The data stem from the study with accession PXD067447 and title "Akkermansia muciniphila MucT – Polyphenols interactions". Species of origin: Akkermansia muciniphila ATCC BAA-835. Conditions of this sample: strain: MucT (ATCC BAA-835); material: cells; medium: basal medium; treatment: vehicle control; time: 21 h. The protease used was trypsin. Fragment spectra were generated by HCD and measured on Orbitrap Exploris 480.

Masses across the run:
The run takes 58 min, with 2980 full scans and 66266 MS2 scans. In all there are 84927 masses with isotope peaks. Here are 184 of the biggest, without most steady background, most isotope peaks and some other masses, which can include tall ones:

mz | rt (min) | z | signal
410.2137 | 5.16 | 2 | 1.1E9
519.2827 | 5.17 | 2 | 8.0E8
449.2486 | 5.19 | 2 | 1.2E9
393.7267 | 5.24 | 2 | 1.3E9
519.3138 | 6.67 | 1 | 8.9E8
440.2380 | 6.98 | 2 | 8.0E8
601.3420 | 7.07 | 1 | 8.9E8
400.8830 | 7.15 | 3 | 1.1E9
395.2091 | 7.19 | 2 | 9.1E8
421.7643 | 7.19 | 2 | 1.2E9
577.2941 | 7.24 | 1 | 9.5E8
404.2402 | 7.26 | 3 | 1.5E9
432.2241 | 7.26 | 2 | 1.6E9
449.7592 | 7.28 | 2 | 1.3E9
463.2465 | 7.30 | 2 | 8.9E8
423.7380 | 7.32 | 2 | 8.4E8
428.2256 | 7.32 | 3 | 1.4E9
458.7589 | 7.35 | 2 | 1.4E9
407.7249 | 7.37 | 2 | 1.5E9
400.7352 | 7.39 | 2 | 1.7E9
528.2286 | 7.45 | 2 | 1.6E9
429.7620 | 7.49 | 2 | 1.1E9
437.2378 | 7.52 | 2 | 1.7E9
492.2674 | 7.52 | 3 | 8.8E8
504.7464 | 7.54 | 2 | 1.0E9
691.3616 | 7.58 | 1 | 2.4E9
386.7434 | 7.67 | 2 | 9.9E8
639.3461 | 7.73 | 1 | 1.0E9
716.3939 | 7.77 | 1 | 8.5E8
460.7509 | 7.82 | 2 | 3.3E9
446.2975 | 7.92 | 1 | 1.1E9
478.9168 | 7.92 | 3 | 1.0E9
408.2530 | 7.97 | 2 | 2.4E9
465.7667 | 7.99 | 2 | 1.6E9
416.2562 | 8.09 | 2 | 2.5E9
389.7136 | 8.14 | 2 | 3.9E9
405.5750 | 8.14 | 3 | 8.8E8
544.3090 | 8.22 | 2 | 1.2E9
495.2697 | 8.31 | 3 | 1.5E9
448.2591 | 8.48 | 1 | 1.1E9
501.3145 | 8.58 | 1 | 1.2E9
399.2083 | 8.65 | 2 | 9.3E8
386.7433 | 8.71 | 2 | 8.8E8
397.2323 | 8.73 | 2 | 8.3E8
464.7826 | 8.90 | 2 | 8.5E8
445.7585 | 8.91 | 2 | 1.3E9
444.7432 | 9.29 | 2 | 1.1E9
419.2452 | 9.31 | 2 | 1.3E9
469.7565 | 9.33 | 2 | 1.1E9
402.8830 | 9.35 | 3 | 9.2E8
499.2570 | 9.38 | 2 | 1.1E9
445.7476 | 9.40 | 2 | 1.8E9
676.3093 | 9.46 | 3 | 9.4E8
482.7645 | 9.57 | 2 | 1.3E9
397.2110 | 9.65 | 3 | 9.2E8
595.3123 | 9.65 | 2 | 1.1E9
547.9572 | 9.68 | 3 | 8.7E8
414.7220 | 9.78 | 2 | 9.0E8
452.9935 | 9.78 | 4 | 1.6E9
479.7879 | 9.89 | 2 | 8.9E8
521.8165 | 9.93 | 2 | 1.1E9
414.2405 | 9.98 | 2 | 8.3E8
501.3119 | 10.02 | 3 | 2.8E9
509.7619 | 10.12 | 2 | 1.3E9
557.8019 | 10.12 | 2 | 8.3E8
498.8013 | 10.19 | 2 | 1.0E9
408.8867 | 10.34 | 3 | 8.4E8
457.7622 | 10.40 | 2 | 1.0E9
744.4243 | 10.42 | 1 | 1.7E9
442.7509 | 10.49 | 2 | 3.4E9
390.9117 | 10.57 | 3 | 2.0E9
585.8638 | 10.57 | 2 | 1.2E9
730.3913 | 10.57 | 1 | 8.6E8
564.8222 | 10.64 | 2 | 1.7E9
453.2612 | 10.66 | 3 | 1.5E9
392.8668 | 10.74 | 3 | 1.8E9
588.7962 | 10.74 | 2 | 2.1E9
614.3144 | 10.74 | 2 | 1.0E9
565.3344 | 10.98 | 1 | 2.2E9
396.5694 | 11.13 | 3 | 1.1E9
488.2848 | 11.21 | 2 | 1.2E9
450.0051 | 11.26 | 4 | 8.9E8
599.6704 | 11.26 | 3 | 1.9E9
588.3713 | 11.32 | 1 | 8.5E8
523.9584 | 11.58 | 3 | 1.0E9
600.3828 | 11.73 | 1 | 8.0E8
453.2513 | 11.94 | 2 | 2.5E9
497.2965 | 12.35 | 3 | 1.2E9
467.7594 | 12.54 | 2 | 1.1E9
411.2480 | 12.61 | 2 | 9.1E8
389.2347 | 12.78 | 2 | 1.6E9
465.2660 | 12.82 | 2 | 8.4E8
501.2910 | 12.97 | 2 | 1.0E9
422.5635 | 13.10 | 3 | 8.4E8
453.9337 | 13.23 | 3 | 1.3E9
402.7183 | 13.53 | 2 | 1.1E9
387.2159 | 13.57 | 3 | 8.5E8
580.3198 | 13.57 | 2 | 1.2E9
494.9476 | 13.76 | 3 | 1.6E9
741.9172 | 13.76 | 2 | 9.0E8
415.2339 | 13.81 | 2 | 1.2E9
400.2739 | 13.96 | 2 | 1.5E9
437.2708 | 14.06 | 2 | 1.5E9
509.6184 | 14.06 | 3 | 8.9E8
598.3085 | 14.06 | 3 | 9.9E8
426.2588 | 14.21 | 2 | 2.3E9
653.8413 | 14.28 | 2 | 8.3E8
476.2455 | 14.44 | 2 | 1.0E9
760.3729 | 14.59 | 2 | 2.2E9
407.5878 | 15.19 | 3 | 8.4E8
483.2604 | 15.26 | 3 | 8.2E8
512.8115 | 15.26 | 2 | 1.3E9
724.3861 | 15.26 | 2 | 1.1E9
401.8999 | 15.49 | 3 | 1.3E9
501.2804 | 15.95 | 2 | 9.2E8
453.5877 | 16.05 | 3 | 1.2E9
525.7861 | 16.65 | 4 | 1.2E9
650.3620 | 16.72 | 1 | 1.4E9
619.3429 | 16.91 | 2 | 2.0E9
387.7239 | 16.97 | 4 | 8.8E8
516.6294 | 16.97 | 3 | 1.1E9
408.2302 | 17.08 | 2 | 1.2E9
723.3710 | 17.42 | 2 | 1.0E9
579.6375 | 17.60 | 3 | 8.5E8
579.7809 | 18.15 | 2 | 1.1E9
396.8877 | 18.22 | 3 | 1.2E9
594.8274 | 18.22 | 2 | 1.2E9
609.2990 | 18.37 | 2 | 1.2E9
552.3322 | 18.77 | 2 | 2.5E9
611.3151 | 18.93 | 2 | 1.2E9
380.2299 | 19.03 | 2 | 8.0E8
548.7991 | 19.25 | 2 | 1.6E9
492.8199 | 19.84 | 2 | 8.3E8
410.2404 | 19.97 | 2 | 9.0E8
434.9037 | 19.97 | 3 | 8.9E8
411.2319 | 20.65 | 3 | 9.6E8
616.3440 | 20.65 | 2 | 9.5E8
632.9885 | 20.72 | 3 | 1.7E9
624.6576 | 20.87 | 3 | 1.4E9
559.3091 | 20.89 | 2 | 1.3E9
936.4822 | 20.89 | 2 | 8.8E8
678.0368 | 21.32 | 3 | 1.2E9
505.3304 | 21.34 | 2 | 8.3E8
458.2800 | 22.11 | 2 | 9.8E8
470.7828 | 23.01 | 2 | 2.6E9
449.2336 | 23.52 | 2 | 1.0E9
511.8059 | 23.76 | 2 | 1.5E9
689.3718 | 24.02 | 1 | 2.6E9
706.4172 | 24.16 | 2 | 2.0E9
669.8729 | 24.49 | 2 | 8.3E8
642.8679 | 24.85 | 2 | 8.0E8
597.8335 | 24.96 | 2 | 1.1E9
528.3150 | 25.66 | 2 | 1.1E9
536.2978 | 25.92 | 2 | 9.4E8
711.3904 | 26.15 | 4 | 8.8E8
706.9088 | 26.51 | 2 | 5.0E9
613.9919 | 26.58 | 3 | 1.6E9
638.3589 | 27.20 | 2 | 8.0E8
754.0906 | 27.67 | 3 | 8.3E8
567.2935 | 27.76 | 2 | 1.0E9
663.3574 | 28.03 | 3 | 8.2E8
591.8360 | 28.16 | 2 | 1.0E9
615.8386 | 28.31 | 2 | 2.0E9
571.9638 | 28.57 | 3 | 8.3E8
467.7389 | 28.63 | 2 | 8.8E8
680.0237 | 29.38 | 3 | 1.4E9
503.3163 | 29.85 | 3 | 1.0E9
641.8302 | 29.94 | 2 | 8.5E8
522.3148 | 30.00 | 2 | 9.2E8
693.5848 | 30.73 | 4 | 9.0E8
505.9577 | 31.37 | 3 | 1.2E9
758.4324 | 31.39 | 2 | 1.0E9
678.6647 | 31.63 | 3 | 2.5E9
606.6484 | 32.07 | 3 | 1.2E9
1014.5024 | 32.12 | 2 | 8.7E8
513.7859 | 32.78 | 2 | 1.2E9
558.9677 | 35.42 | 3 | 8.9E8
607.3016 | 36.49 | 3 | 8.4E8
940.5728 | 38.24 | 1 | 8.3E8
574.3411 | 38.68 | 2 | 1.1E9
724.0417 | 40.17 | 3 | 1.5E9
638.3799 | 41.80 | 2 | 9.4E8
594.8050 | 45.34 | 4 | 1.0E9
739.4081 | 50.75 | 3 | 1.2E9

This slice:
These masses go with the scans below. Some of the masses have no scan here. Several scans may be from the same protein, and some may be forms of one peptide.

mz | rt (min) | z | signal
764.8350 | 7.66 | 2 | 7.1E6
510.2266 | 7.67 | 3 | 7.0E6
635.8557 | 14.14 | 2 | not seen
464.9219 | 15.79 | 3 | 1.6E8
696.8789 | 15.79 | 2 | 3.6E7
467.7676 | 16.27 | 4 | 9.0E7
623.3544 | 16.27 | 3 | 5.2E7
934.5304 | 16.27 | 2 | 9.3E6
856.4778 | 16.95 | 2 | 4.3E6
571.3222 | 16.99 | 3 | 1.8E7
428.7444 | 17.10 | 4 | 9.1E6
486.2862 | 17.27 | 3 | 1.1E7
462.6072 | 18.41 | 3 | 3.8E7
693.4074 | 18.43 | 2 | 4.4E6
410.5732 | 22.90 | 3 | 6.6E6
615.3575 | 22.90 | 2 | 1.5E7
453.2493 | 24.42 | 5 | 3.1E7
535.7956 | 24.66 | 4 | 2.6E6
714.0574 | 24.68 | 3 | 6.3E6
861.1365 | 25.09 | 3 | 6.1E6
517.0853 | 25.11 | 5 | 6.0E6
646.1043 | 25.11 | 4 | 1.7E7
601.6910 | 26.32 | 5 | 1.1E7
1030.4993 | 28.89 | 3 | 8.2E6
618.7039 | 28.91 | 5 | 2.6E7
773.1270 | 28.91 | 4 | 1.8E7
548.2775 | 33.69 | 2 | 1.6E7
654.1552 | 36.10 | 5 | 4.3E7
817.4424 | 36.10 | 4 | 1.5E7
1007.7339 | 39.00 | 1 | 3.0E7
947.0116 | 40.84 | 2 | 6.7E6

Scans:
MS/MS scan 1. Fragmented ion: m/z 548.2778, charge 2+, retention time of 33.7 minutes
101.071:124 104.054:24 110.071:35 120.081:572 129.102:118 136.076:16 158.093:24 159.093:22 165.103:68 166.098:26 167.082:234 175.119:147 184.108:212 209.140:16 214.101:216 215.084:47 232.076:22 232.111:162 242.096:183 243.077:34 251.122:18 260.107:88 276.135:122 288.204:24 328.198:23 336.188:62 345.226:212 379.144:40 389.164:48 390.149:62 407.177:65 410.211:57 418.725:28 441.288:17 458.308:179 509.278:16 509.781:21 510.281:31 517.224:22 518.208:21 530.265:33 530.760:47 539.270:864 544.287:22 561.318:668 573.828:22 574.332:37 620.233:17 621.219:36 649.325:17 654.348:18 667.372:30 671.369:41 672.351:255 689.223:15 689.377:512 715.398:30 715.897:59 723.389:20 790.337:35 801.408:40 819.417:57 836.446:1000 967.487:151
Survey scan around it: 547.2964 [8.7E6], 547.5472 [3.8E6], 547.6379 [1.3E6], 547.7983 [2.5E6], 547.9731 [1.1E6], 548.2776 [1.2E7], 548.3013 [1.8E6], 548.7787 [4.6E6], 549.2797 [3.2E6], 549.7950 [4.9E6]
Candidates:
- QMFQCLGLR (99%)
Protein: Pseudouridine synthase (Amuc_0242, B2UMD6)
Ions assigned: 175.119: y1, 288.204: y2, 345.226: y3, 458.308: y4, 561.318: y5, 689.377: y6, 836.446: y7, 418.725: y7++, 967.487: y8, 260.107: b2, 407.177: b3, 158.093: y1-NH3, 328.198: y3-NH3, 441.288: y4-NH3, 544.287: y5-NH3, 672.351: y6-NH3, 819.417: y7-NH3, 410.211: y7-NH3++, 242.096: b2-H2O, 243.077: b2-NH3, 389.164: b3-H2O, 390.149: b3-NH3, 517.224: b4-H2O, 518.208: b4-NH3, 620.233: b5-H2O, 621.219: b5-NH3, 790.337: b7-H2O, 101.071: a1, 232.111: a2, 539.270: p-H2O++, 232.076: QC internal, 276.135: FQ internal, 379.144: FQC internal, 104.054: imm(M), 120.081: imm(F)

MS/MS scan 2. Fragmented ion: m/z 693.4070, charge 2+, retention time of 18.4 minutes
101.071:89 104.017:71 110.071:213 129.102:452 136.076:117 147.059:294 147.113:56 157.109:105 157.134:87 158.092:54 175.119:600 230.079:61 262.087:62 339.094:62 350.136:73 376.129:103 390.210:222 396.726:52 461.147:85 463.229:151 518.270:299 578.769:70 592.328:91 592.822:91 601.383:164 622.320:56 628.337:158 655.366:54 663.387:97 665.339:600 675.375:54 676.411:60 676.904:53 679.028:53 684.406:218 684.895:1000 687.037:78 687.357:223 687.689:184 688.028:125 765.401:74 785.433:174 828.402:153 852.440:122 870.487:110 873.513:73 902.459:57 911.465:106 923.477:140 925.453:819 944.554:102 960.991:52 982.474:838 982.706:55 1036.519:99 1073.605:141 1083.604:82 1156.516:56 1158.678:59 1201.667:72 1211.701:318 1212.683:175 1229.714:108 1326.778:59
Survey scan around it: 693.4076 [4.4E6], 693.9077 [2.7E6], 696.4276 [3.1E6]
Candidates:
- RACIVLEQGLKR (90%)
Protein: Pseudouridine synthase (Amuc_0242, B2UMD6)
Ions assigned: 175.119: y1, 601.383: y5, 1158.678: y10, 1229.714: y11, 785.433: b7, 1083.604: b10, 1211.701: b11, 157.109: y1-H2O, 158.092: y1-NH3, 1212.683: y11-NH3, 684.406: p-H2O++, 684.895: p-NH3++, 101.071: imm(Q)

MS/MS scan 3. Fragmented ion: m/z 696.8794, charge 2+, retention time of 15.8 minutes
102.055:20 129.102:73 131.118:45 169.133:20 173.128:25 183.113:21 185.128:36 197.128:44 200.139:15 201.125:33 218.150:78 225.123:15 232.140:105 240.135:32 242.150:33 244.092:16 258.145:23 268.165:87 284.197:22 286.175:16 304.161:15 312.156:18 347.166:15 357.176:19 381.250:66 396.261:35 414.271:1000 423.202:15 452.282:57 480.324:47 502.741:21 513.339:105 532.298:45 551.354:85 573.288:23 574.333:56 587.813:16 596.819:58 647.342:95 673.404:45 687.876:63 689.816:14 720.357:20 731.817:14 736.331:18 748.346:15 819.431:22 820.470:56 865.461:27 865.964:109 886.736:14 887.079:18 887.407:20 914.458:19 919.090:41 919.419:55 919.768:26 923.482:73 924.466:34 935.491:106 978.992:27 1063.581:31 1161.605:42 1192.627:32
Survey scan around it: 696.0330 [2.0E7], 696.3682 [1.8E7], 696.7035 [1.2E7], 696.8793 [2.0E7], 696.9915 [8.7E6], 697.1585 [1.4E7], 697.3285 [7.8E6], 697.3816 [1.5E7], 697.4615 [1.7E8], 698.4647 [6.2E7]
Candidates:
- VTEKDFVKVDGR (99%)
Protein: Pseudouridine synthase (Amuc_0242, B2UMD6)
Ions assigned: 232.140: y2, 347.166: y3, 574.333: y5, 673.404: y6, 820.470: y7, 935.491: y8, 1063.581: y9, 532.298: y9++, 1192.627: y10, 596.819: y10++, 647.342: y11++, 201.125: b2, 573.288: b5, 720.357: b6, 819.431: b7, 1161.605: b10, 587.813: y10-H2O++, 183.113: b2-H2O, 312.156: b3-H2O, 173.128: a2, 687.876: p-H2O++, 102.055: imm(E)

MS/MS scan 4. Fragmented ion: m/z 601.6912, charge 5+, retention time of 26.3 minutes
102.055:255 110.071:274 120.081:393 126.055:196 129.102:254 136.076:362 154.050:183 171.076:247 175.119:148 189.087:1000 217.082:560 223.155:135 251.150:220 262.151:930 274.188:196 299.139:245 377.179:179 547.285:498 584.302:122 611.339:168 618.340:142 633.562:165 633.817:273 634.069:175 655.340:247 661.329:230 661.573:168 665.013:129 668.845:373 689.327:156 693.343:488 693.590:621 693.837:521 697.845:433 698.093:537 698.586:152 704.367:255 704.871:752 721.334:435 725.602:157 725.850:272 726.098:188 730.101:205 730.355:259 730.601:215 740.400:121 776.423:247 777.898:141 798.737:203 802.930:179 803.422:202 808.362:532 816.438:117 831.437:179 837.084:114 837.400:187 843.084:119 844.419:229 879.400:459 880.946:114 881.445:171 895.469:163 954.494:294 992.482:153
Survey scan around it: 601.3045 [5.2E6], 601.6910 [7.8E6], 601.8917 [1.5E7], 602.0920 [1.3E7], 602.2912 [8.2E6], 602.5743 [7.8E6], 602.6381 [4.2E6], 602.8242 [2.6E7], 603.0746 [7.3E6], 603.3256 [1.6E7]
Candidates:
- SEEQHGSEENGGIRINKFLASC[Propionamide]GIDSR (40%)
- another sequence or form (60%)
Protein: Pseudouridine synthase (Amuc_0242, B2UMD6), if the peptide is right
Ions assigned: 175.119: y1, 262.151: y2, 377.179: y3, 547.285: y5, 721.334: y6, 808.362: y7, 879.400: y8, 992.482: y9, 798.737: y22+++, 844.419: y23+++, 217.082: b2, 189.087: a2, 102.055: imm(E), 110.071: imm(H), 120.081: imm(F)

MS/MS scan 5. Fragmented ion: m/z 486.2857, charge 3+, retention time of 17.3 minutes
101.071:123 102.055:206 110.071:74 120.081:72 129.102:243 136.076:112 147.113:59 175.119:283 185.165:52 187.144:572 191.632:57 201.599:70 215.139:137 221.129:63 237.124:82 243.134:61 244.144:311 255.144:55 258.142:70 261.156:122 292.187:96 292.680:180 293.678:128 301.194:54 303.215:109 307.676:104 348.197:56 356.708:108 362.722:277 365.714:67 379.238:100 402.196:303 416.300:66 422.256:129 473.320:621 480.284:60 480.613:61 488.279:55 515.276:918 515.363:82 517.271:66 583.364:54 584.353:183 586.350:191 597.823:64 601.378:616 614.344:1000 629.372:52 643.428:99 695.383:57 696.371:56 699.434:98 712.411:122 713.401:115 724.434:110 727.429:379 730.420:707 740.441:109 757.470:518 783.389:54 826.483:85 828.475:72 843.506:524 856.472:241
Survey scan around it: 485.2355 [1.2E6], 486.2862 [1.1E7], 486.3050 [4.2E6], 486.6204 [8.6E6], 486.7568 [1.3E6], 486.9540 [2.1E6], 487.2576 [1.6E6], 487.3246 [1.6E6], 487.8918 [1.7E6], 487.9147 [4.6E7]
Compared with scan 2, the neutral mass is about 71.04 Da heavier. Shared peaks include scan 2's y1 and y5. Shifted by that mass: scan 2's b7 to 856.472.
Candidates:
- RAC[Propionamide]IVLEQGLKR (70%)
- another sequence or form (30%)
Protein: Pseudouridine synthase (Amuc_0242, B2UMD6), if the peptide is right
Ions assigned: 175.119: y1, 303.215: y2, 416.300: y3, 473.320: y4, 601.378: y5, 301.194: y5++, 730.420: y6, 365.714: y6++, 843.506: y7, 422.256: y7++, 402.196: b3, 201.599: b3++, 515.276: b4, 258.142: b4++, 614.344: b5, 307.676: b5++, 727.429: b6, 856.472: b7, 584.353: y5-NH3, 292.680: y5-NH3++, 712.411: y6-H2O, 713.401: y6-NH3, 356.708: y6-H2O++, 826.483: y7-NH3, 586.350: a5, 699.434: a6, 828.475: a7, 480.284: p-H2O+++, 480.613: p-NH3+++, 215.139: LE-CO internal, 243.134: LE internal, 101.071: imm(Q), 102.055: imm(E)

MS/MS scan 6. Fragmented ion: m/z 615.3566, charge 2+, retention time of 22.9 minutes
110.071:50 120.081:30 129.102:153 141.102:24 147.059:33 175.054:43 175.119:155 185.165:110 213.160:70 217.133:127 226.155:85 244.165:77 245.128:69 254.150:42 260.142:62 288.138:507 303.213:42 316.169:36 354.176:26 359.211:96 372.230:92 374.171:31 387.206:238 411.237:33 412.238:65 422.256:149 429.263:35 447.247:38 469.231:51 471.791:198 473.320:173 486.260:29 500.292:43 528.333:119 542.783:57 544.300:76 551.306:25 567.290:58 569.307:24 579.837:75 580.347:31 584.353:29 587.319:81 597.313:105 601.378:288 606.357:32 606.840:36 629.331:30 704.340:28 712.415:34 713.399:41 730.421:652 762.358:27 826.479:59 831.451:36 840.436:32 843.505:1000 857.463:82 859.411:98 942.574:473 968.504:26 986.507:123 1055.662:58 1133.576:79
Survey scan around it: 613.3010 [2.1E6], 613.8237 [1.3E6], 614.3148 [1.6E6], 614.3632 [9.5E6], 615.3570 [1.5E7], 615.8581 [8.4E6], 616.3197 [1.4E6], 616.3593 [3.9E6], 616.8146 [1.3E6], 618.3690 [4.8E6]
Compared with scan 2, this peptide measures about 156.10 Da lighter. Shared peaks include scan 2's y1 and y5. Shifted by that mass: scan 2's b7 to 629.331 (b6 here).
Candidates:
- ACIVLEQGLKR (99%)
Protein: Pseudouridine synthase (Amuc_0242, B2UMD6)
Ions assigned: 175.119: y1, 303.213: y2, 473.320: y4, 601.378: y5, 730.421: y6, 843.505: y7, 422.256: y7++, 942.574: y8, 471.791: y8++, 1055.662: y9, 528.333: y9++, 579.837: y10++, 175.054: b2, 288.138: b3, 387.206: b4, 500.292: b5, 629.331: b6, 584.353: y5-NH3, 712.415: y6-H2O, 713.399: y6-NH3, 826.479: y7-NH3, 147.059: a2, 260.142: a3, 359.211: a4, 606.840: p-NH3++, 185.165: IV-CO internal, 213.160: IV internal, 316.169: CIV internal

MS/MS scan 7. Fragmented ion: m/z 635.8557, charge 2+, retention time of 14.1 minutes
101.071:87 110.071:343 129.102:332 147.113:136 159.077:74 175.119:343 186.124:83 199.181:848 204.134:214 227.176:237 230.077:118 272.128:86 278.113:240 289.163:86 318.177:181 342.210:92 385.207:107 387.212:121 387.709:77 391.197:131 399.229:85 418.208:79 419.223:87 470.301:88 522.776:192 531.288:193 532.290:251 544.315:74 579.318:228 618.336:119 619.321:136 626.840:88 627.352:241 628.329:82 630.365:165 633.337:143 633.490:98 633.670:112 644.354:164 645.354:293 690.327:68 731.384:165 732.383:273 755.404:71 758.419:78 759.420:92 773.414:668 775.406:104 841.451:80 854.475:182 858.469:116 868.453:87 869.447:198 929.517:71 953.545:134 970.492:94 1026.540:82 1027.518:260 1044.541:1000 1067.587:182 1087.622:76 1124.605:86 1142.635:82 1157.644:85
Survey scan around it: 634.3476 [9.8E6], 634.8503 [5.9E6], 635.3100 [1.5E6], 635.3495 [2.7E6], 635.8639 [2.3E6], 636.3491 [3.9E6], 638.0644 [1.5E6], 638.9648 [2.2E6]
Candidates:
- LIGEGRVEVNGK (90%)
Protein: Pseudouridine synthase (Amuc_0242, B2UMD6)
Ions assigned: 147.113: y1, 204.134: y2, 318.177: y3, 645.354: y6, 858.469: y8, 1044.541: y10, 522.776: y10++, 1157.644: y11, 579.318: y11++, 227.176: b2, 854.475: b8, 953.545: b9, 1067.587: b10, 1124.605: b11, 129.102: y1-H2O, 186.124: y2-H2O, 628.329: y6-NH3, 841.451: y8-NH3, 970.492: y9-NH3, 1026.540: y10-H2O, 1027.518: y10-NH3, 419.223: b8-NH3++, 199.181: a2, 627.352: p-NH3++

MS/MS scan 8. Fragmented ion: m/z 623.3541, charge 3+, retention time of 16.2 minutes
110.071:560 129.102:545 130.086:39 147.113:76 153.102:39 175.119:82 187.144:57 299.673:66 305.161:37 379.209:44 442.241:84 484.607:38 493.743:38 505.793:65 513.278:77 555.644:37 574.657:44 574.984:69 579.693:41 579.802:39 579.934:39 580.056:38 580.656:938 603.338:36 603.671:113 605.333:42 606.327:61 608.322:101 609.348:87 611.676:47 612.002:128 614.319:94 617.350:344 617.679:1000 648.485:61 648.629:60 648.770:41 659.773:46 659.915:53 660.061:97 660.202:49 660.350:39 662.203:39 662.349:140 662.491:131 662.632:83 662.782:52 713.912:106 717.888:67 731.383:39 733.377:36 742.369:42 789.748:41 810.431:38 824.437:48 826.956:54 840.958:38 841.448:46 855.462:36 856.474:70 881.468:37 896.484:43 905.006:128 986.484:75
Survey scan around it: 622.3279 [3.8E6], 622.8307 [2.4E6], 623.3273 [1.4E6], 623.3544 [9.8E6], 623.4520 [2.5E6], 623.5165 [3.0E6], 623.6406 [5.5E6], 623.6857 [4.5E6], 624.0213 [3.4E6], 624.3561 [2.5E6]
Candidates:
- RVADRLIGEGRVEVNGK (90%)
Protein: Pseudouridine synthase (Amuc_0242, B2UMD6)
Ions assigned: 147.113: y1, 713.912: y13++, 856.474: y16++, 442.241: b4, 299.673: b5++, 505.793: b9++, 129.102: y1-H2O, 130.086: y1-NH3, 841.448: y8-NH3, 603.338: b11-H2O++, 717.888: b13-NH3++, 824.437: b15-NH3++, 617.350: p-H2O+++, 617.679: p-NH3+++

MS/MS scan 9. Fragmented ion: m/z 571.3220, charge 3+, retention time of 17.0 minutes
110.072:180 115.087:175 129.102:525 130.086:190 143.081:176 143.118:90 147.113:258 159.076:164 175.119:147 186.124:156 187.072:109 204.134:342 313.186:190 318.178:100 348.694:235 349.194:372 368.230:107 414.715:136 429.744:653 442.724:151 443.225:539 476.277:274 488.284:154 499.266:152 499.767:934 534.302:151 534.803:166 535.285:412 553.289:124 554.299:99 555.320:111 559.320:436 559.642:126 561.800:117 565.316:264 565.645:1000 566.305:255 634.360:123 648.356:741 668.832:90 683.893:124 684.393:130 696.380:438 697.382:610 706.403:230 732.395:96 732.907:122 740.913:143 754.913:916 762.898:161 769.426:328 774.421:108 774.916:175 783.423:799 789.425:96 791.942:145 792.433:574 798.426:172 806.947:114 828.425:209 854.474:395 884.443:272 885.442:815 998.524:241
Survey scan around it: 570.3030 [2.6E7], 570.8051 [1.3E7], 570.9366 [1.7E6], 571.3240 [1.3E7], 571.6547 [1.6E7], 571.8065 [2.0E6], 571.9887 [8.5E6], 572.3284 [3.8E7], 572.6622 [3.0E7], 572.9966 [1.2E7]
Relative to scan 7, this peptide measures about 441.25 Da heavier. Shared peaks include scan 7's y1, y2 and y3.
Candidates:
- VADRLIGEGRVEVNGK (99%)
Protein: Pseudouridine synthase (Amuc_0242, B2UMD6)
Ions assigned: 147.113: y1, 204.134: y2, 318.178: y3, 429.744: y8++, 476.277: y13+++, 806.947: y15++, 555.320: b5, 854.474: b8, 534.302: b10++, 648.356: b12++, 754.913: b14++, 783.423: b15++, 129.102: y1-H2O, 130.086: y1-NH3, 186.124: y2-H2O, 798.426: y15-NH3++, 774.421: b15-H2O++, 774.916: b15-NH3++, 143.118: a2, 565.316: p-H2O+++, 565.645: p-NH3+++, 534.803: b10++ M+1
Probable second peptide in the scan: AALGMHAELAR, 2+, precursor 570.30. Ions: 143.081: b2, 175.119: y1, 313.186: b4, 488.284: y4, 559.320: y5, 696.380: y6, 884.443: y8

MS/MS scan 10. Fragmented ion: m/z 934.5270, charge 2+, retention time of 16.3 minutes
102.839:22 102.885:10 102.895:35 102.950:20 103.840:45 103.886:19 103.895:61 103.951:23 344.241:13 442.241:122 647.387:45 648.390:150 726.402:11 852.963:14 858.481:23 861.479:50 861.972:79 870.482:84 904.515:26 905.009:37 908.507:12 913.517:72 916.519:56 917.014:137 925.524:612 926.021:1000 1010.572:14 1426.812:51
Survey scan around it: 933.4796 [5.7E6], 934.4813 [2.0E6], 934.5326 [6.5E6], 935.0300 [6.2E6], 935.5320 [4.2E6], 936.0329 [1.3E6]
Against scan 9, the neutral mass is about 156.10 Da heavier. Moved by the same mass, divided by the ion's charge: scan 9's b8 to 1010.572 (b9 here), b12++ to 726.402 (b13++ here), b15++ to 861.479 (b16++ here).
Candidates:
- RVADRLIGEGRVEVNGK (90%)
Protein: Pseudouridine synthase (Amuc_0242, B2UMD6)
Ions assigned: 858.481: y8, 1426.812: y13, 442.241: b4, 1010.572: b9, 726.402: b13++, 861.479: b16++, 852.963: b16-NH3++, 925.524: p-H2O++, 926.021: p-NH3++

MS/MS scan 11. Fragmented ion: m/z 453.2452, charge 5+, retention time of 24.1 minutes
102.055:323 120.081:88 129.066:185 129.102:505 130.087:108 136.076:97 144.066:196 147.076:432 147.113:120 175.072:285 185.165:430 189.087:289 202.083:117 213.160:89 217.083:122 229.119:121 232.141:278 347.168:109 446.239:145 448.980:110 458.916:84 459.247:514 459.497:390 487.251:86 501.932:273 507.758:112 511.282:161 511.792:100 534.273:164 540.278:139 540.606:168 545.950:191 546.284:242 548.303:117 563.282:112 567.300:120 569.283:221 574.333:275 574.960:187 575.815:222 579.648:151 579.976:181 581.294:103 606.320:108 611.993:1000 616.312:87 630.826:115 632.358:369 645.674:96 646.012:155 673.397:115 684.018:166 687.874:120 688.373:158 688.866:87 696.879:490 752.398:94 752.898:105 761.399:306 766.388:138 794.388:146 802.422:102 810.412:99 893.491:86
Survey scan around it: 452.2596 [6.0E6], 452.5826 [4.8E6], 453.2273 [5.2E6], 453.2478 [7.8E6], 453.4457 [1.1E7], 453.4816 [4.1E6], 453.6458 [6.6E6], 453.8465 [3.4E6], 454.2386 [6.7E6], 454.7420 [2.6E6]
Compared with scan 3, this peptide measures about 869.45 Da heavier. Recurring here: that scan's y2, y3, y5 and y6.
Candidates:
- VIDTPGMRVTEKDFVKVDGR (99%)
Protein: Pseudouridine synthase (Amuc_0242, B2UMD6)
Ions assigned: 232.141: y2, 347.168: y3, 446.239: y4, 574.333: y5, 673.397: y6, 696.879: y12++, 579.648: y15+++, 611.993: y16+++, 645.674: y17+++, 684.018: y18+++, 213.160: b2, 606.320: b16+++, 459.247: y8-H2O++, 687.874: y12-H2O++, 688.373: y12-NH3++, 185.165: a2, 102.055: imm(E), 120.081: imm(F), 646.012: y17+++ M+1

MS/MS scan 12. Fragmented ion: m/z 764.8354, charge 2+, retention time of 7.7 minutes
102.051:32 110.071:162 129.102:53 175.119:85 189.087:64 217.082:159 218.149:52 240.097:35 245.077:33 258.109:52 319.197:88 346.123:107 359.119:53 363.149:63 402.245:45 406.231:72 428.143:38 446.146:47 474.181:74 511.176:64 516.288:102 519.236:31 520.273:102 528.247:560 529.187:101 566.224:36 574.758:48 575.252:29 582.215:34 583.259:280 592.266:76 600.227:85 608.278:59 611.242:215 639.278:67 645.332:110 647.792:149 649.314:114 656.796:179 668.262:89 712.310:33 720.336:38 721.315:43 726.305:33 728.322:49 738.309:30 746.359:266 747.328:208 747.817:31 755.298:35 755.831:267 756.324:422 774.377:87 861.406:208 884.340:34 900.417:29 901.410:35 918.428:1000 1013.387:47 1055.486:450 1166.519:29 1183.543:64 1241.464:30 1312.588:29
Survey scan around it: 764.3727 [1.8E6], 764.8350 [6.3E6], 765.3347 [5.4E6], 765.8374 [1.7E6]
Candidates:
- SEEQHGSEENGGIR (99%)
Protein: Pseudouridine synthase (Amuc_0242, B2UMD6)
Ions assigned: 175.119: y1, 402.245: y4, 516.288: y5, 645.332: y6, 774.377: y7, 861.406: y8, 918.428: y9, 1055.486: y10, 528.247: y10++, 1183.543: y11, 1312.588: y12, 656.796: y12++, 721.315: y13++, 217.082: b2, 346.123: b3, 474.181: b4, 611.242: b5, 668.262: b6, 755.298: b7, 884.340: b8, 1013.387: b9, 1241.464: b12, 900.417: y9-H2O, 519.236: y10-H2O++, 1166.519: y11-NH3, 647.792: y12-H2O++, 712.310: y13-H2O++, 189.087: a2, 755.831: p-H2O++, 756.324: p-NH3++, 240.097: EQ-H2O internal, 258.109: EQ internal, 110.071: imm(H)

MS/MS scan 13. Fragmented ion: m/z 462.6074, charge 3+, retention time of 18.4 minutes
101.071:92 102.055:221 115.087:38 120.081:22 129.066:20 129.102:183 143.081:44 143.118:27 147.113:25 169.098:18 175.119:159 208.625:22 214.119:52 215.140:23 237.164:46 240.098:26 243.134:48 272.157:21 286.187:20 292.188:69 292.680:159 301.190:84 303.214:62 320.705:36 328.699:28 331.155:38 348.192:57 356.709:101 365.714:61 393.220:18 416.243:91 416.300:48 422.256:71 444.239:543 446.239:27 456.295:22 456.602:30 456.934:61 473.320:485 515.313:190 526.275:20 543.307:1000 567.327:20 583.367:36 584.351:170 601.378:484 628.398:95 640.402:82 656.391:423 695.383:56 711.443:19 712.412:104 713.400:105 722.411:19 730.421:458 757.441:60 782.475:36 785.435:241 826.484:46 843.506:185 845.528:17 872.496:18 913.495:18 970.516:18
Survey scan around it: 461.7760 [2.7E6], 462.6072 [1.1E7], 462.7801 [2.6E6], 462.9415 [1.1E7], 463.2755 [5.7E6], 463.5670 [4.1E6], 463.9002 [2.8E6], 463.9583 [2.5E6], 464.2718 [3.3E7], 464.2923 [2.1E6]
The same neutral mass as scan 2, in a different charge state and at about the same time. The peaks in common include that scan's b7, y1 and y5.
Candidates:
- RACIVLEQGLKR (99%)
Protein: Pseudouridine synthase (Amuc_0242, B2UMD6)
Ions assigned: 175.119: y1, 303.214: y2, 416.300: y3, 473.320: y4, 237.164: y4++, 601.378: y5, 301.190: y5++, 730.421: y6, 365.714: y6++, 843.506: y7, 422.256: y7++, 331.155: b3, 444.239: b4, 543.307: b5, 272.157: b5++, 656.391: b6, 328.699: b6++, 785.435: b7, 393.220: b7++, 913.495: b8, 970.516: b9, 286.187: y2-NH3, 456.295: y4-NH3, 584.351: y5-NH3, 292.680: y5-NH3++, 712.412: y6-H2O, 713.400: y6-NH3, 356.709: y6-H2O++, 826.484: y7-NH3, 416.243: a4, 515.313: a5, 628.398: a6, 757.441: a7, 456.602: p-H2O+++, 456.934: p-NH3+++, 215.140: LE-CO internal, 243.134: LE internal, 101.071: imm(Q), 102.055: imm(E)

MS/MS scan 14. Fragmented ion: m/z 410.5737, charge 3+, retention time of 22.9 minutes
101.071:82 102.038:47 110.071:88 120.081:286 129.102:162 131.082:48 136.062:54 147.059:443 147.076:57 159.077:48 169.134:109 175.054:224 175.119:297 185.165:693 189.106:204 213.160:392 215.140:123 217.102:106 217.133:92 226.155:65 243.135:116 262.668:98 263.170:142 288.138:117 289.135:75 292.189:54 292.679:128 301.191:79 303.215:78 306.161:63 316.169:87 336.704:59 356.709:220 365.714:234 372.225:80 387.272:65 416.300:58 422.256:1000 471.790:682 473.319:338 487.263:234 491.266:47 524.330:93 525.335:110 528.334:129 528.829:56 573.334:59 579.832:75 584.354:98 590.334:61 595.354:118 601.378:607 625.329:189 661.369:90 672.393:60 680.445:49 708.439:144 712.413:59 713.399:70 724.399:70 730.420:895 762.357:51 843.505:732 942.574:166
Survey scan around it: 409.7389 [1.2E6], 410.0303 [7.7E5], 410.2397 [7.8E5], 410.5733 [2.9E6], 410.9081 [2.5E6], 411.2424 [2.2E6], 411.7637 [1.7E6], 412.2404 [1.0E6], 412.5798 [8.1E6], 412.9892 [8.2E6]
Same neutral mass as scan 6, at another charge and at about the same time. The peaks in common include scan 6's y5, y6, y7, y7++, y8, y8++, y9++ and y10++.
Candidates:
- ACIVLEQGLKR (99%)
Protein: Pseudouridine synthase (Amuc_0242, B2UMD6)
Ions assigned: 175.119: y1, 303.215: y2, 416.300: y3, 473.319: y4, 601.378: y5, 301.191: y5++, 730.420: y6, 365.714: y6++, 843.505: y7, 422.256: y7++, 942.574: y8, 471.790: y8++, 528.334: y9++, 579.832: y10++, 175.054: b2, 288.138: b3, 584.354: y5-NH3, 292.679: y5-NH3++, 712.413: y6-H2O, 713.399: y6-NH3, 356.709: y6-H2O++, 147.059: a2, 185.165: IV-CO internal, 189.106: CI-CO internal, 213.160: IV internal, 215.140: LE-CO internal, 217.102: CI internal, 243.135: LE internal, 316.169: CIV internal, 101.071: imm(Q)

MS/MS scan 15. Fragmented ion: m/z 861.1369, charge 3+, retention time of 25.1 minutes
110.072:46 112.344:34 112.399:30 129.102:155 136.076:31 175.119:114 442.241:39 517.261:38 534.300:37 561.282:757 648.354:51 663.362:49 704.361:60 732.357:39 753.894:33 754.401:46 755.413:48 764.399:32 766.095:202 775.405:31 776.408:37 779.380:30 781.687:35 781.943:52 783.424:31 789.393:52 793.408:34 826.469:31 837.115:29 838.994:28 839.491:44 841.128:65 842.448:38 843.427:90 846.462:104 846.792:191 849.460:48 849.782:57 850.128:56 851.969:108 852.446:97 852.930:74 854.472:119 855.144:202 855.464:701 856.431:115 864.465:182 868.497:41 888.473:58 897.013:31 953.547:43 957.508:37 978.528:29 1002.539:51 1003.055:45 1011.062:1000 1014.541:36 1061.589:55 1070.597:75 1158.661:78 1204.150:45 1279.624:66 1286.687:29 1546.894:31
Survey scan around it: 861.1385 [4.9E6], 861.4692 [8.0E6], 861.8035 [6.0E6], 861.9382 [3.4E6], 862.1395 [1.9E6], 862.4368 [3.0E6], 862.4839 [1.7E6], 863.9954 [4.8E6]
Compared with scan 9, the neutral mass is about 869.44 Da heavier. Shared peaks include that scan's b8, b10++, b12++ and b15++. Shifted by that mass, divided by the ion's charge: that scan's y8++ to 864.465 (y16++ here), y13+++ to 766.095 (y21+++ here).
Candidates:
- VADRLIGEGRVEVNGKVIDTPGMR (99%)
Protein: Pseudouridine synthase (Amuc_0242, B2UMD6)
Ions assigned: 175.119: y1, 561.282: y5, 789.393: y7, 888.473: y8, 1286.687: y12, 864.465: y16++, 957.508: y18++, 1070.597: y20++, 766.095: y21+++, 442.241: b4, 854.472: b8, 534.300: b10++, 648.354: b12++, 783.424: b15++, 897.013: b17++, 953.547: b18++, 1011.062: b19++, 1061.589: b20++, 1204.150: b23++, 1002.539: b19-NH3++, 855.144: p-H2O+++, 855.464: p-NH3+++

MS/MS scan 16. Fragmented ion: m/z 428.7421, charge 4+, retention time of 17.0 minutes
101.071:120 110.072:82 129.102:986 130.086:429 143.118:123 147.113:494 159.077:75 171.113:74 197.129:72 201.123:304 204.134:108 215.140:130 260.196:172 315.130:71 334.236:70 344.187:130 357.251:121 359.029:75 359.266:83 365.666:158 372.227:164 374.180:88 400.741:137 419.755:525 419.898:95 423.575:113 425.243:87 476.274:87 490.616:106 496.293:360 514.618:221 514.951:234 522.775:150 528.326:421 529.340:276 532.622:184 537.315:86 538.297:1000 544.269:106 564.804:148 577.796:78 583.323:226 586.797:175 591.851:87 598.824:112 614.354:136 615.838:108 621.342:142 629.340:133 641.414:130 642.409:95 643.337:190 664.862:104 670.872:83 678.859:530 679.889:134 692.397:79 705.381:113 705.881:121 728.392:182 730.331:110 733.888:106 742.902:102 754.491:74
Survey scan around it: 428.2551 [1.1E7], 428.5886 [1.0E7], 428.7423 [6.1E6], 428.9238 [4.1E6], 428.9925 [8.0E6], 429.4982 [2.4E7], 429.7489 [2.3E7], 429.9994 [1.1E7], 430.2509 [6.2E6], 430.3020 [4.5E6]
The same neutral mass as scan 9, in a different charge state and at about the same time. The peaks in common include scan 9's y1, y2 and y13+++.
Candidates:
- VADRLIGEGRVEVNGK (90%)
Protein: Pseudouridine synthase (Amuc_0242, B2UMD6)
Ions assigned: 147.113: y1, 204.134: y2, 522.775: y10++, 476.274: y13+++, 514.618: y14+++, 538.297: y15+++, 171.113: b2, 129.102: y1-H2O, 130.086: y1-NH3, 537.315: b5-H2O, 143.118: a2, 514.951: y14+++ M+1

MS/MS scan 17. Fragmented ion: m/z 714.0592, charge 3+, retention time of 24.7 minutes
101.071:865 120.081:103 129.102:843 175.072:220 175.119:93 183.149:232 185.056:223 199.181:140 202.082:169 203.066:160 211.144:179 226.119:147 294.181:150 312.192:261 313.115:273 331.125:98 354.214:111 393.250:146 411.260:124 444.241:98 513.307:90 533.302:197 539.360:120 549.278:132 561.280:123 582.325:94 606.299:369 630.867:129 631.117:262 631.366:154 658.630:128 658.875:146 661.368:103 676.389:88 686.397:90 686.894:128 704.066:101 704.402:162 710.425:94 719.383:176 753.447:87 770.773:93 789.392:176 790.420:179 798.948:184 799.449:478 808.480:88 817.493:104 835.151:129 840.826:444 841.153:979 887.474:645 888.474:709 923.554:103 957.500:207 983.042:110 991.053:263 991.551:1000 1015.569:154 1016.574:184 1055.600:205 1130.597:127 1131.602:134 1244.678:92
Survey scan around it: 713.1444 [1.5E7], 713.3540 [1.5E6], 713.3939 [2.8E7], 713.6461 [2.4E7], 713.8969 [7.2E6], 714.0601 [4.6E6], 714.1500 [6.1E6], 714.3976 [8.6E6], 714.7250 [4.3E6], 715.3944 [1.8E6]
Relative to scan 15, this peptide measures about 441.23 Da lighter. Recurring here: that scan's y1, y5, y7, y8 and y18++. Moved by the same mass, divided by the ion's charge: scan 15's b17++ to 676.389 (b13++ here).
Candidates:
- LIGEGRVEVNGKVIDTPGMR (90%)
Protein: Pseudouridine synthase (Amuc_0242, B2UMD6)
Ions assigned: 175.119: y1, 561.280: y5, 789.392: y7, 888.474: y8, 957.500: y18++, 676.389: b13++, 354.214: b7-H2O++, 199.181: a2
Probable second peptide in the scan: DSQPLTVKPSSLPQKLDKPALGPNYR, 4+, precursor 713.14. Ions: 203.066: b2, 331.125: b3, 549.278: y4, 606.299: y5, 719.383: y6, 790.420: y7, 887.474: y8, 1015.569: y9, 1130.597: y10

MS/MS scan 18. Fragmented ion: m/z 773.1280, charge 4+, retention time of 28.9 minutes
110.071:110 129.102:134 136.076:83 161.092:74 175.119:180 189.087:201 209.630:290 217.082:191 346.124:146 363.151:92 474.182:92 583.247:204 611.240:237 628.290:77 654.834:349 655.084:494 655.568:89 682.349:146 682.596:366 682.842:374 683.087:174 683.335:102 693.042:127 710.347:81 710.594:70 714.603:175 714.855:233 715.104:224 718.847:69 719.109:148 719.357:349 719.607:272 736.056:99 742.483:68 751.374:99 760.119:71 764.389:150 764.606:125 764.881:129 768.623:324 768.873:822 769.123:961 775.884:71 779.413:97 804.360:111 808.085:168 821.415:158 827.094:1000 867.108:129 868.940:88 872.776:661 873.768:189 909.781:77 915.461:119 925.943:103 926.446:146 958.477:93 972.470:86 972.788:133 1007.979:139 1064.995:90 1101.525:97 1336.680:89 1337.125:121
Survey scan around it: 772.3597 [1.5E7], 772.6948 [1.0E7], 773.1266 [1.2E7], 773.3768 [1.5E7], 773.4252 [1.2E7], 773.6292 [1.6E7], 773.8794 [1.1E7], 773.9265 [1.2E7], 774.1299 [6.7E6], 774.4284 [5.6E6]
Against scan 12, this peptide measures about 1560.83 Da heavier. Shared peaks include scan 12's b2, b3, b4, b5 and y1.
Candidates:
- SEEQHGSEENGGIRINKFLASCGIDSRR (90%)
Protein: Pseudouridine synthase (Amuc_0242, B2UMD6)
Ions assigned: 175.119: y1, 209.630: y3++, 693.042: y19+++, 736.056: y20+++, 808.085: y22+++, 827.094: y23+++, 872.776: y24+++, 915.461: y25+++, 958.477: y26+++, 719.109: y26++++, 751.374: y27++++, 217.082: b2, 346.124: b3, 474.182: b4, 611.240: b5, 972.470: b27+++, 189.087: a2, 583.247: a5, 768.623: p-H2O++++, 768.873: p-NH3++++, 110.071: imm(H), 719.357: y26++++ M+1, 719.607: y26++++ M+2, 769.123: p-NH3++++ M+1

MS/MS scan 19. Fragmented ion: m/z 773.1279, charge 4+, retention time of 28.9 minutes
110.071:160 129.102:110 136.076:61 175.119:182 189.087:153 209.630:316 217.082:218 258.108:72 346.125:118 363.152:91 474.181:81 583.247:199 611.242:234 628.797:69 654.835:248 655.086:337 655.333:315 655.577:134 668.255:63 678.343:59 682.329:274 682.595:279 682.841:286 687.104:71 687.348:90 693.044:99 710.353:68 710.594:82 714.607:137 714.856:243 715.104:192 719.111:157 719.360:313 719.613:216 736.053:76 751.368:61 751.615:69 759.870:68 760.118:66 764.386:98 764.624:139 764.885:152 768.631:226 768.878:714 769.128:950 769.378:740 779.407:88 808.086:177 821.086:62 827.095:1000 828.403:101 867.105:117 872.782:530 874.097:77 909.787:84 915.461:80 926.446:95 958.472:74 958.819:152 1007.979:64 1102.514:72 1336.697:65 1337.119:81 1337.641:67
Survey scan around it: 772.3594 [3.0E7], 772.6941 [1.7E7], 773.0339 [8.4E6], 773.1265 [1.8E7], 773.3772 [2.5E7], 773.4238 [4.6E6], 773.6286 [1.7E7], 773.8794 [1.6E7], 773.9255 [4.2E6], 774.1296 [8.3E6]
Same precursor as scan 18 and at about the same time. The peaks in common include scan 18's y20+++, y22+++, y23+++, y24+++, y25+++, y26+++, y26++++ and y27++++.
Candidates:
- SEEQHGSEENGGIRINKFLASCGIDSRR (90%)
Protein: Pseudouridine synthase (Amuc_0242, B2UMD6)
Ions assigned: 175.119: y1, 209.630: y3++, 693.044: y19+++, 736.053: y20+++, 808.086: y22+++, 827.095: y23+++, 872.782: y24+++, 915.461: y25+++, 958.472: y26+++, 719.111: y26++++, 751.368: y27++++, 217.082: b2, 346.125: b3, 474.181: b4, 611.242: b5, 668.255: b6, 189.087: a2, 583.247: a5, 768.631: p-H2O++++, 768.878: p-NH3++++, 110.071: imm(H), 719.360: y26++++ M+1, 719.613: y26++++ M+2, 751.615: y27++++ M+1, 769.128: p-NH3++++ M+1, 769.378: p-NH3++++ M+2

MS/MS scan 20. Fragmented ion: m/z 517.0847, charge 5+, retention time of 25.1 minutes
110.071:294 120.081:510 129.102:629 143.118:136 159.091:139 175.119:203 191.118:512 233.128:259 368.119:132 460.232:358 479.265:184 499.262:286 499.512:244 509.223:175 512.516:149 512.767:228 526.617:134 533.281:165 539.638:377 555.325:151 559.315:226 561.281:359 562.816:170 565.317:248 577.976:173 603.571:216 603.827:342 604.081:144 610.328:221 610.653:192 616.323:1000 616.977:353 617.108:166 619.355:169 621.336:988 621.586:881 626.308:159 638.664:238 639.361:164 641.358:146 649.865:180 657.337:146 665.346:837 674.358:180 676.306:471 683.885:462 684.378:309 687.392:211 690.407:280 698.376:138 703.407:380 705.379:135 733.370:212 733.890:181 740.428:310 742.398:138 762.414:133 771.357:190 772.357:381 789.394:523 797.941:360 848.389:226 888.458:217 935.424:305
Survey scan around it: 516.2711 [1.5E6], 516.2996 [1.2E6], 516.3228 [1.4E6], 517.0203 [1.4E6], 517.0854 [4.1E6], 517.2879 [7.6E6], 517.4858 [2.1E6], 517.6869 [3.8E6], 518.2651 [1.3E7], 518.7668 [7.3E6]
The same neutral mass as scan 15, at another charge and at about the same time. Recurring here: that scan's y1, y5, y7 and y8.
Candidates:
- VADRLIGEGRVEVNGKVIDTPGMR (90%)
Protein: Pseudouridine synthase (Amuc_0242, B2UMD6)
Ions assigned: 175.119: y1, 460.232: y4, 561.281: y5, 676.306: y6, 789.394: y7, 888.458: y8, 638.664: y18+++, 555.325: b5, 565.317: b16+++, 772.357: y7-NH3, 143.118: a2

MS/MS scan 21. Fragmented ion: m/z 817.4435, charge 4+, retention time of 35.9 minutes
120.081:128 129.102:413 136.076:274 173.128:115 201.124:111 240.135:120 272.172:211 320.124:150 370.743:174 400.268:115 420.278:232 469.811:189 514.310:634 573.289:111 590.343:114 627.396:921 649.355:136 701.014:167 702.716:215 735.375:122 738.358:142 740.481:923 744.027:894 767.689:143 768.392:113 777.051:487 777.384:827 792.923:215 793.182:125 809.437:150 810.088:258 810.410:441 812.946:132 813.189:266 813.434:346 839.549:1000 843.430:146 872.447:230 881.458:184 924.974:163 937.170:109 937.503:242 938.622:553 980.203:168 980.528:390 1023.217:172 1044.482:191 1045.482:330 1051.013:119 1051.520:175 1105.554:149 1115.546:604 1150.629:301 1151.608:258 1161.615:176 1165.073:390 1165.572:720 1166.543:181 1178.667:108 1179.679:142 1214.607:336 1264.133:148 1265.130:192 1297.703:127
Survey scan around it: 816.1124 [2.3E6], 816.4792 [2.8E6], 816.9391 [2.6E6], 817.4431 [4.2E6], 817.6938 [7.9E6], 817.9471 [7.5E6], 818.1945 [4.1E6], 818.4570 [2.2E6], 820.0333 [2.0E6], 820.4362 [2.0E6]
Compared with scan 3, this peptide measures about 1874.00 Da heavier. Shared peaks include that scan's b2, b5 and b10.
Candidates:
- VTEKDFVKVDGRHMTPMEEVVVLLNKPR (99%)
Protein: Pseudouridine synthase (Amuc_0242, B2UMD6)
Ions assigned: 272.172: y2, 400.268: y3, 514.310: y4, 627.396: y5, 740.481: y6, 370.743: y6++, 839.549: y7, 420.278: y7++, 938.622: y8, 469.811: y8++, 702.716: y18+++, 937.170: y24+++, 201.124: b2, 573.289: b5, 1161.615: b10, 872.447: b15++, 1051.013: b18++, 701.014: b18+++, 1115.546: b19++, 744.027: b19+++, 1165.073: b20++, 777.051: b20+++, 1214.607: b21++, 1264.133: b22++, 1151.608: y20-H2O++, 173.128: a2, 813.189: p-NH3++++, 120.081: imm(F), 777.384: b20+++ M+1, 813.434: p-NH3++++ M+1, 937.503: y24+++ M+1, 1051.520: b18++ M+1, 1165.572: b20++ M+1

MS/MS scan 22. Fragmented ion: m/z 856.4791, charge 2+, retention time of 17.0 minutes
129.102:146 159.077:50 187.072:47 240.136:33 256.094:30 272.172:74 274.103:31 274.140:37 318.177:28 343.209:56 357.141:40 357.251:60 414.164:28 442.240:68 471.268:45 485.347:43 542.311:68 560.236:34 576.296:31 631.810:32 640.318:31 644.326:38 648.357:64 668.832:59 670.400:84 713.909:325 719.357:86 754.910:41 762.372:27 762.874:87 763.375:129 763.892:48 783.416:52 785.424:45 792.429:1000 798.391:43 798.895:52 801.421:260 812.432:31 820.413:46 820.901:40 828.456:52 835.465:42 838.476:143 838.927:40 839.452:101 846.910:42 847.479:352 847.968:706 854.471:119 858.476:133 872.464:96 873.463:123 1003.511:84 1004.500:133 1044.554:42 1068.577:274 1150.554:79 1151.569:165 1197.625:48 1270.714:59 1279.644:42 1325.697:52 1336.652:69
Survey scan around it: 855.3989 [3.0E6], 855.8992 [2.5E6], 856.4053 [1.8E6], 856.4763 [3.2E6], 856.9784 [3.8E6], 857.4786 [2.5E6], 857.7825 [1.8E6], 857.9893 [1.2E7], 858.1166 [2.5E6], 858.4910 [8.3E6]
The same neutral mass as scan 9, in a different charge state and at about the same time. The peaks in common include that scan's b8, b12++, b14++, b15++ and y3.
Candidates:
- VADRLIGEGRVEVNGK (99%)
Protein: Pseudouridine synthase (Amuc_0242, B2UMD6)
Ions assigned: 318.177: y3, 858.476: y8, 1044.554: y10, 1270.714: y12, 713.909: y13++, 442.240: b4, 854.471: b8, 648.357: b12++, 754.910: b14++, 783.416: b15++, 129.102: y1-H2O, 847.479: p-H2O++, 847.968: p-NH3++
Probable second peptide in the scan: SVSLQEPAVPQSGREK, 2+, precursor 856.45. Ions: 274.140: b3, 644.326: b6, 801.421: y7, 1068.577: y10, 1197.625: y11

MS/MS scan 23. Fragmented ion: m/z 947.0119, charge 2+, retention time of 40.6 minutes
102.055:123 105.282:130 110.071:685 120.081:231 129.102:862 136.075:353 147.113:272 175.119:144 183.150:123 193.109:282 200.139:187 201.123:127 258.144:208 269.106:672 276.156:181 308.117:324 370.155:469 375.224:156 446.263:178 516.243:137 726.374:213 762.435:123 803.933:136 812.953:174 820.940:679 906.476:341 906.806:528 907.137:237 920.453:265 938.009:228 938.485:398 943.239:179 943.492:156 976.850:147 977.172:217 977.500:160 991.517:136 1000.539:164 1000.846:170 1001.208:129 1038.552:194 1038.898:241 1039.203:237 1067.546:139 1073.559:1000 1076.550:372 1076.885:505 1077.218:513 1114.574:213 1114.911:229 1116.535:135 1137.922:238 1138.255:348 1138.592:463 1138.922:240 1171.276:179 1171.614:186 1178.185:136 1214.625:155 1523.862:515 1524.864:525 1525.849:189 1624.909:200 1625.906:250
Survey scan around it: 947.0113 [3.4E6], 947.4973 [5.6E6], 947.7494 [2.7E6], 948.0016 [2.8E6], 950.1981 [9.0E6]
Candidates:
- HMTPMEEVVVLLNKPR (60%)
- another sequence or form (40%)
Protein: Pseudouridine synthase (Amuc_0242, B2UMD6), if the peptide is right
Ions assigned: 175.119: y1, 1523.862: y13, 762.435: y13++, 1624.909: y14, 812.953: y14++, 269.106: b2, 370.155: b3, 938.009: p-H2O++, 102.055: imm(E), 110.071: imm(H), 1524.864: y13 M+1, 1625.906: y14 M+1

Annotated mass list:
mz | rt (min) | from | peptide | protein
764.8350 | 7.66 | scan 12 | SEEQHGSEENGGIR | Pseudouridine synthase (B2UMD6)
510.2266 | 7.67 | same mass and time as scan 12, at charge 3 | SEEQHGSEENGGIR | Pseudouridine synthase (B2UMD6)
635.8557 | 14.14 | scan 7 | LIGEGRVEVNGK | Pseudouridine synthase (B2UMD6)
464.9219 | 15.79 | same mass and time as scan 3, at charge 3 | VTEKDFVKVDGR | Pseudouridine synthase (B2UMD6)
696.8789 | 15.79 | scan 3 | VTEKDFVKVDGR | Pseudouridine synthase (B2UMD6)
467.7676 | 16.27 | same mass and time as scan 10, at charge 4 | RVADRLIGEGRVEVNGK | Pseudouridine synthase (B2UMD6)
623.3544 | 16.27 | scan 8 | RVADRLIGEGRVEVNGK | Pseudouridine synthase (B2UMD6)
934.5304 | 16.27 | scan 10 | RVADRLIGEGRVEVNGK | Pseudouridine synthase (B2UMD6)
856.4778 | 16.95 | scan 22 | VADRLIGEGRVEVNGK | Pseudouridine synthase (B2UMD6)
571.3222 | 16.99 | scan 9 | VADRLIGEGRVEVNGK | Pseudouridine synthase (B2UMD6)
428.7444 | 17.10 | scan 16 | VADRLIGEGRVEVNGK | Pseudouridine synthase (B2UMD6)
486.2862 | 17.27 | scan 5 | RAC[Propionamide]IVLEQGLKR (uncertain) | Pseudouridine synthase (B2UMD6), if the peptide is right
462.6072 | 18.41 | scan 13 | RACIVLEQGLKR | Pseudouridine synthase (B2UMD6)
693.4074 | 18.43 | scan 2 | RACIVLEQGLKR | Pseudouridine synthase (B2UMD6)
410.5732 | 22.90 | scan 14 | ACIVLEQGLKR | Pseudouridine synthase (B2UMD6)
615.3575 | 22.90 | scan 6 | ACIVLEQGLKR | Pseudouridine synthase (B2UMD6)
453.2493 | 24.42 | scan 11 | VIDTPGMRVTEKDFVKVDGR | Pseudouridine synthase (B2UMD6)
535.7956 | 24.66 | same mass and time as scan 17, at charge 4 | LIGEGRVEVNGKVIDTPGMR | Pseudouridine synthase (B2UMD6)
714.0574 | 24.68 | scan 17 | LIGEGRVEVNGKVIDTPGMR | Pseudouridine synthase (B2UMD6)
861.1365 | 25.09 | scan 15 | VADRLIGEGRVEVNGKVIDTPGMR | Pseudouridine synthase (B2UMD6)
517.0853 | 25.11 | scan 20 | VADRLIGEGRVEVNGKVIDTPGMR | Pseudouridine synthase (B2UMD6)
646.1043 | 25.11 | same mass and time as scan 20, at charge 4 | VADRLIGEGRVEVNGKVIDTPGMR | Pseudouridine synthase (B2UMD6)
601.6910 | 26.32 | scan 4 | SEEQHGSEENGGIRINKFLASC[Propionamide]GIDSR (only a guess) | Pseudouridine synthase (B2UMD6), if the peptide is right
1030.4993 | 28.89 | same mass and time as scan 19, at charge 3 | SEEQHGSEENGGIRINKFLASCGIDSRR | Pseudouridine synthase (B2UMD6)
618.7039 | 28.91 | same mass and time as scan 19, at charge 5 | SEEQHGSEENGGIRINKFLASCGIDSRR | Pseudouridine synthase (B2UMD6)
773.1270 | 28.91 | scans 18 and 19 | SEEQHGSEENGGIRINKFLASCGIDSRR | Pseudouridine synthase (B2UMD6)
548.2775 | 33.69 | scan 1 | QMFQCLGLR | Pseudouridine synthase (B2UMD6)
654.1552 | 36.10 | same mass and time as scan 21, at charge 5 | VTEKDFVKVDGRHMTPMEEVVVLLNKPR | Pseudouridine synthase (B2UMD6)
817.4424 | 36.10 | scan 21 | VTEKDFVKVDGRHMTPMEEVVVLLNKPR | Pseudouridine synthase (B2UMD6)
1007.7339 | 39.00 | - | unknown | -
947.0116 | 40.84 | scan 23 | HMTPMEEVVVLLNKPR (uncertain) | Pseudouridine synthase (B2UMD6), if the peptide is right

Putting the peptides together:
- Scans 1, 2, 3, 6, 7, 8, 9, 10, 11, 12, 13, 14, 15, 16, 17, 18, 19, 20, 21 and 22: 13 peptides of Pseudouridine synthase (Amuc_0242, B2UMD6). These scans cover residues 2-81, 183-194 and 198-206 of its 467 residues. Scans 4, 5 and 23 may belong here too.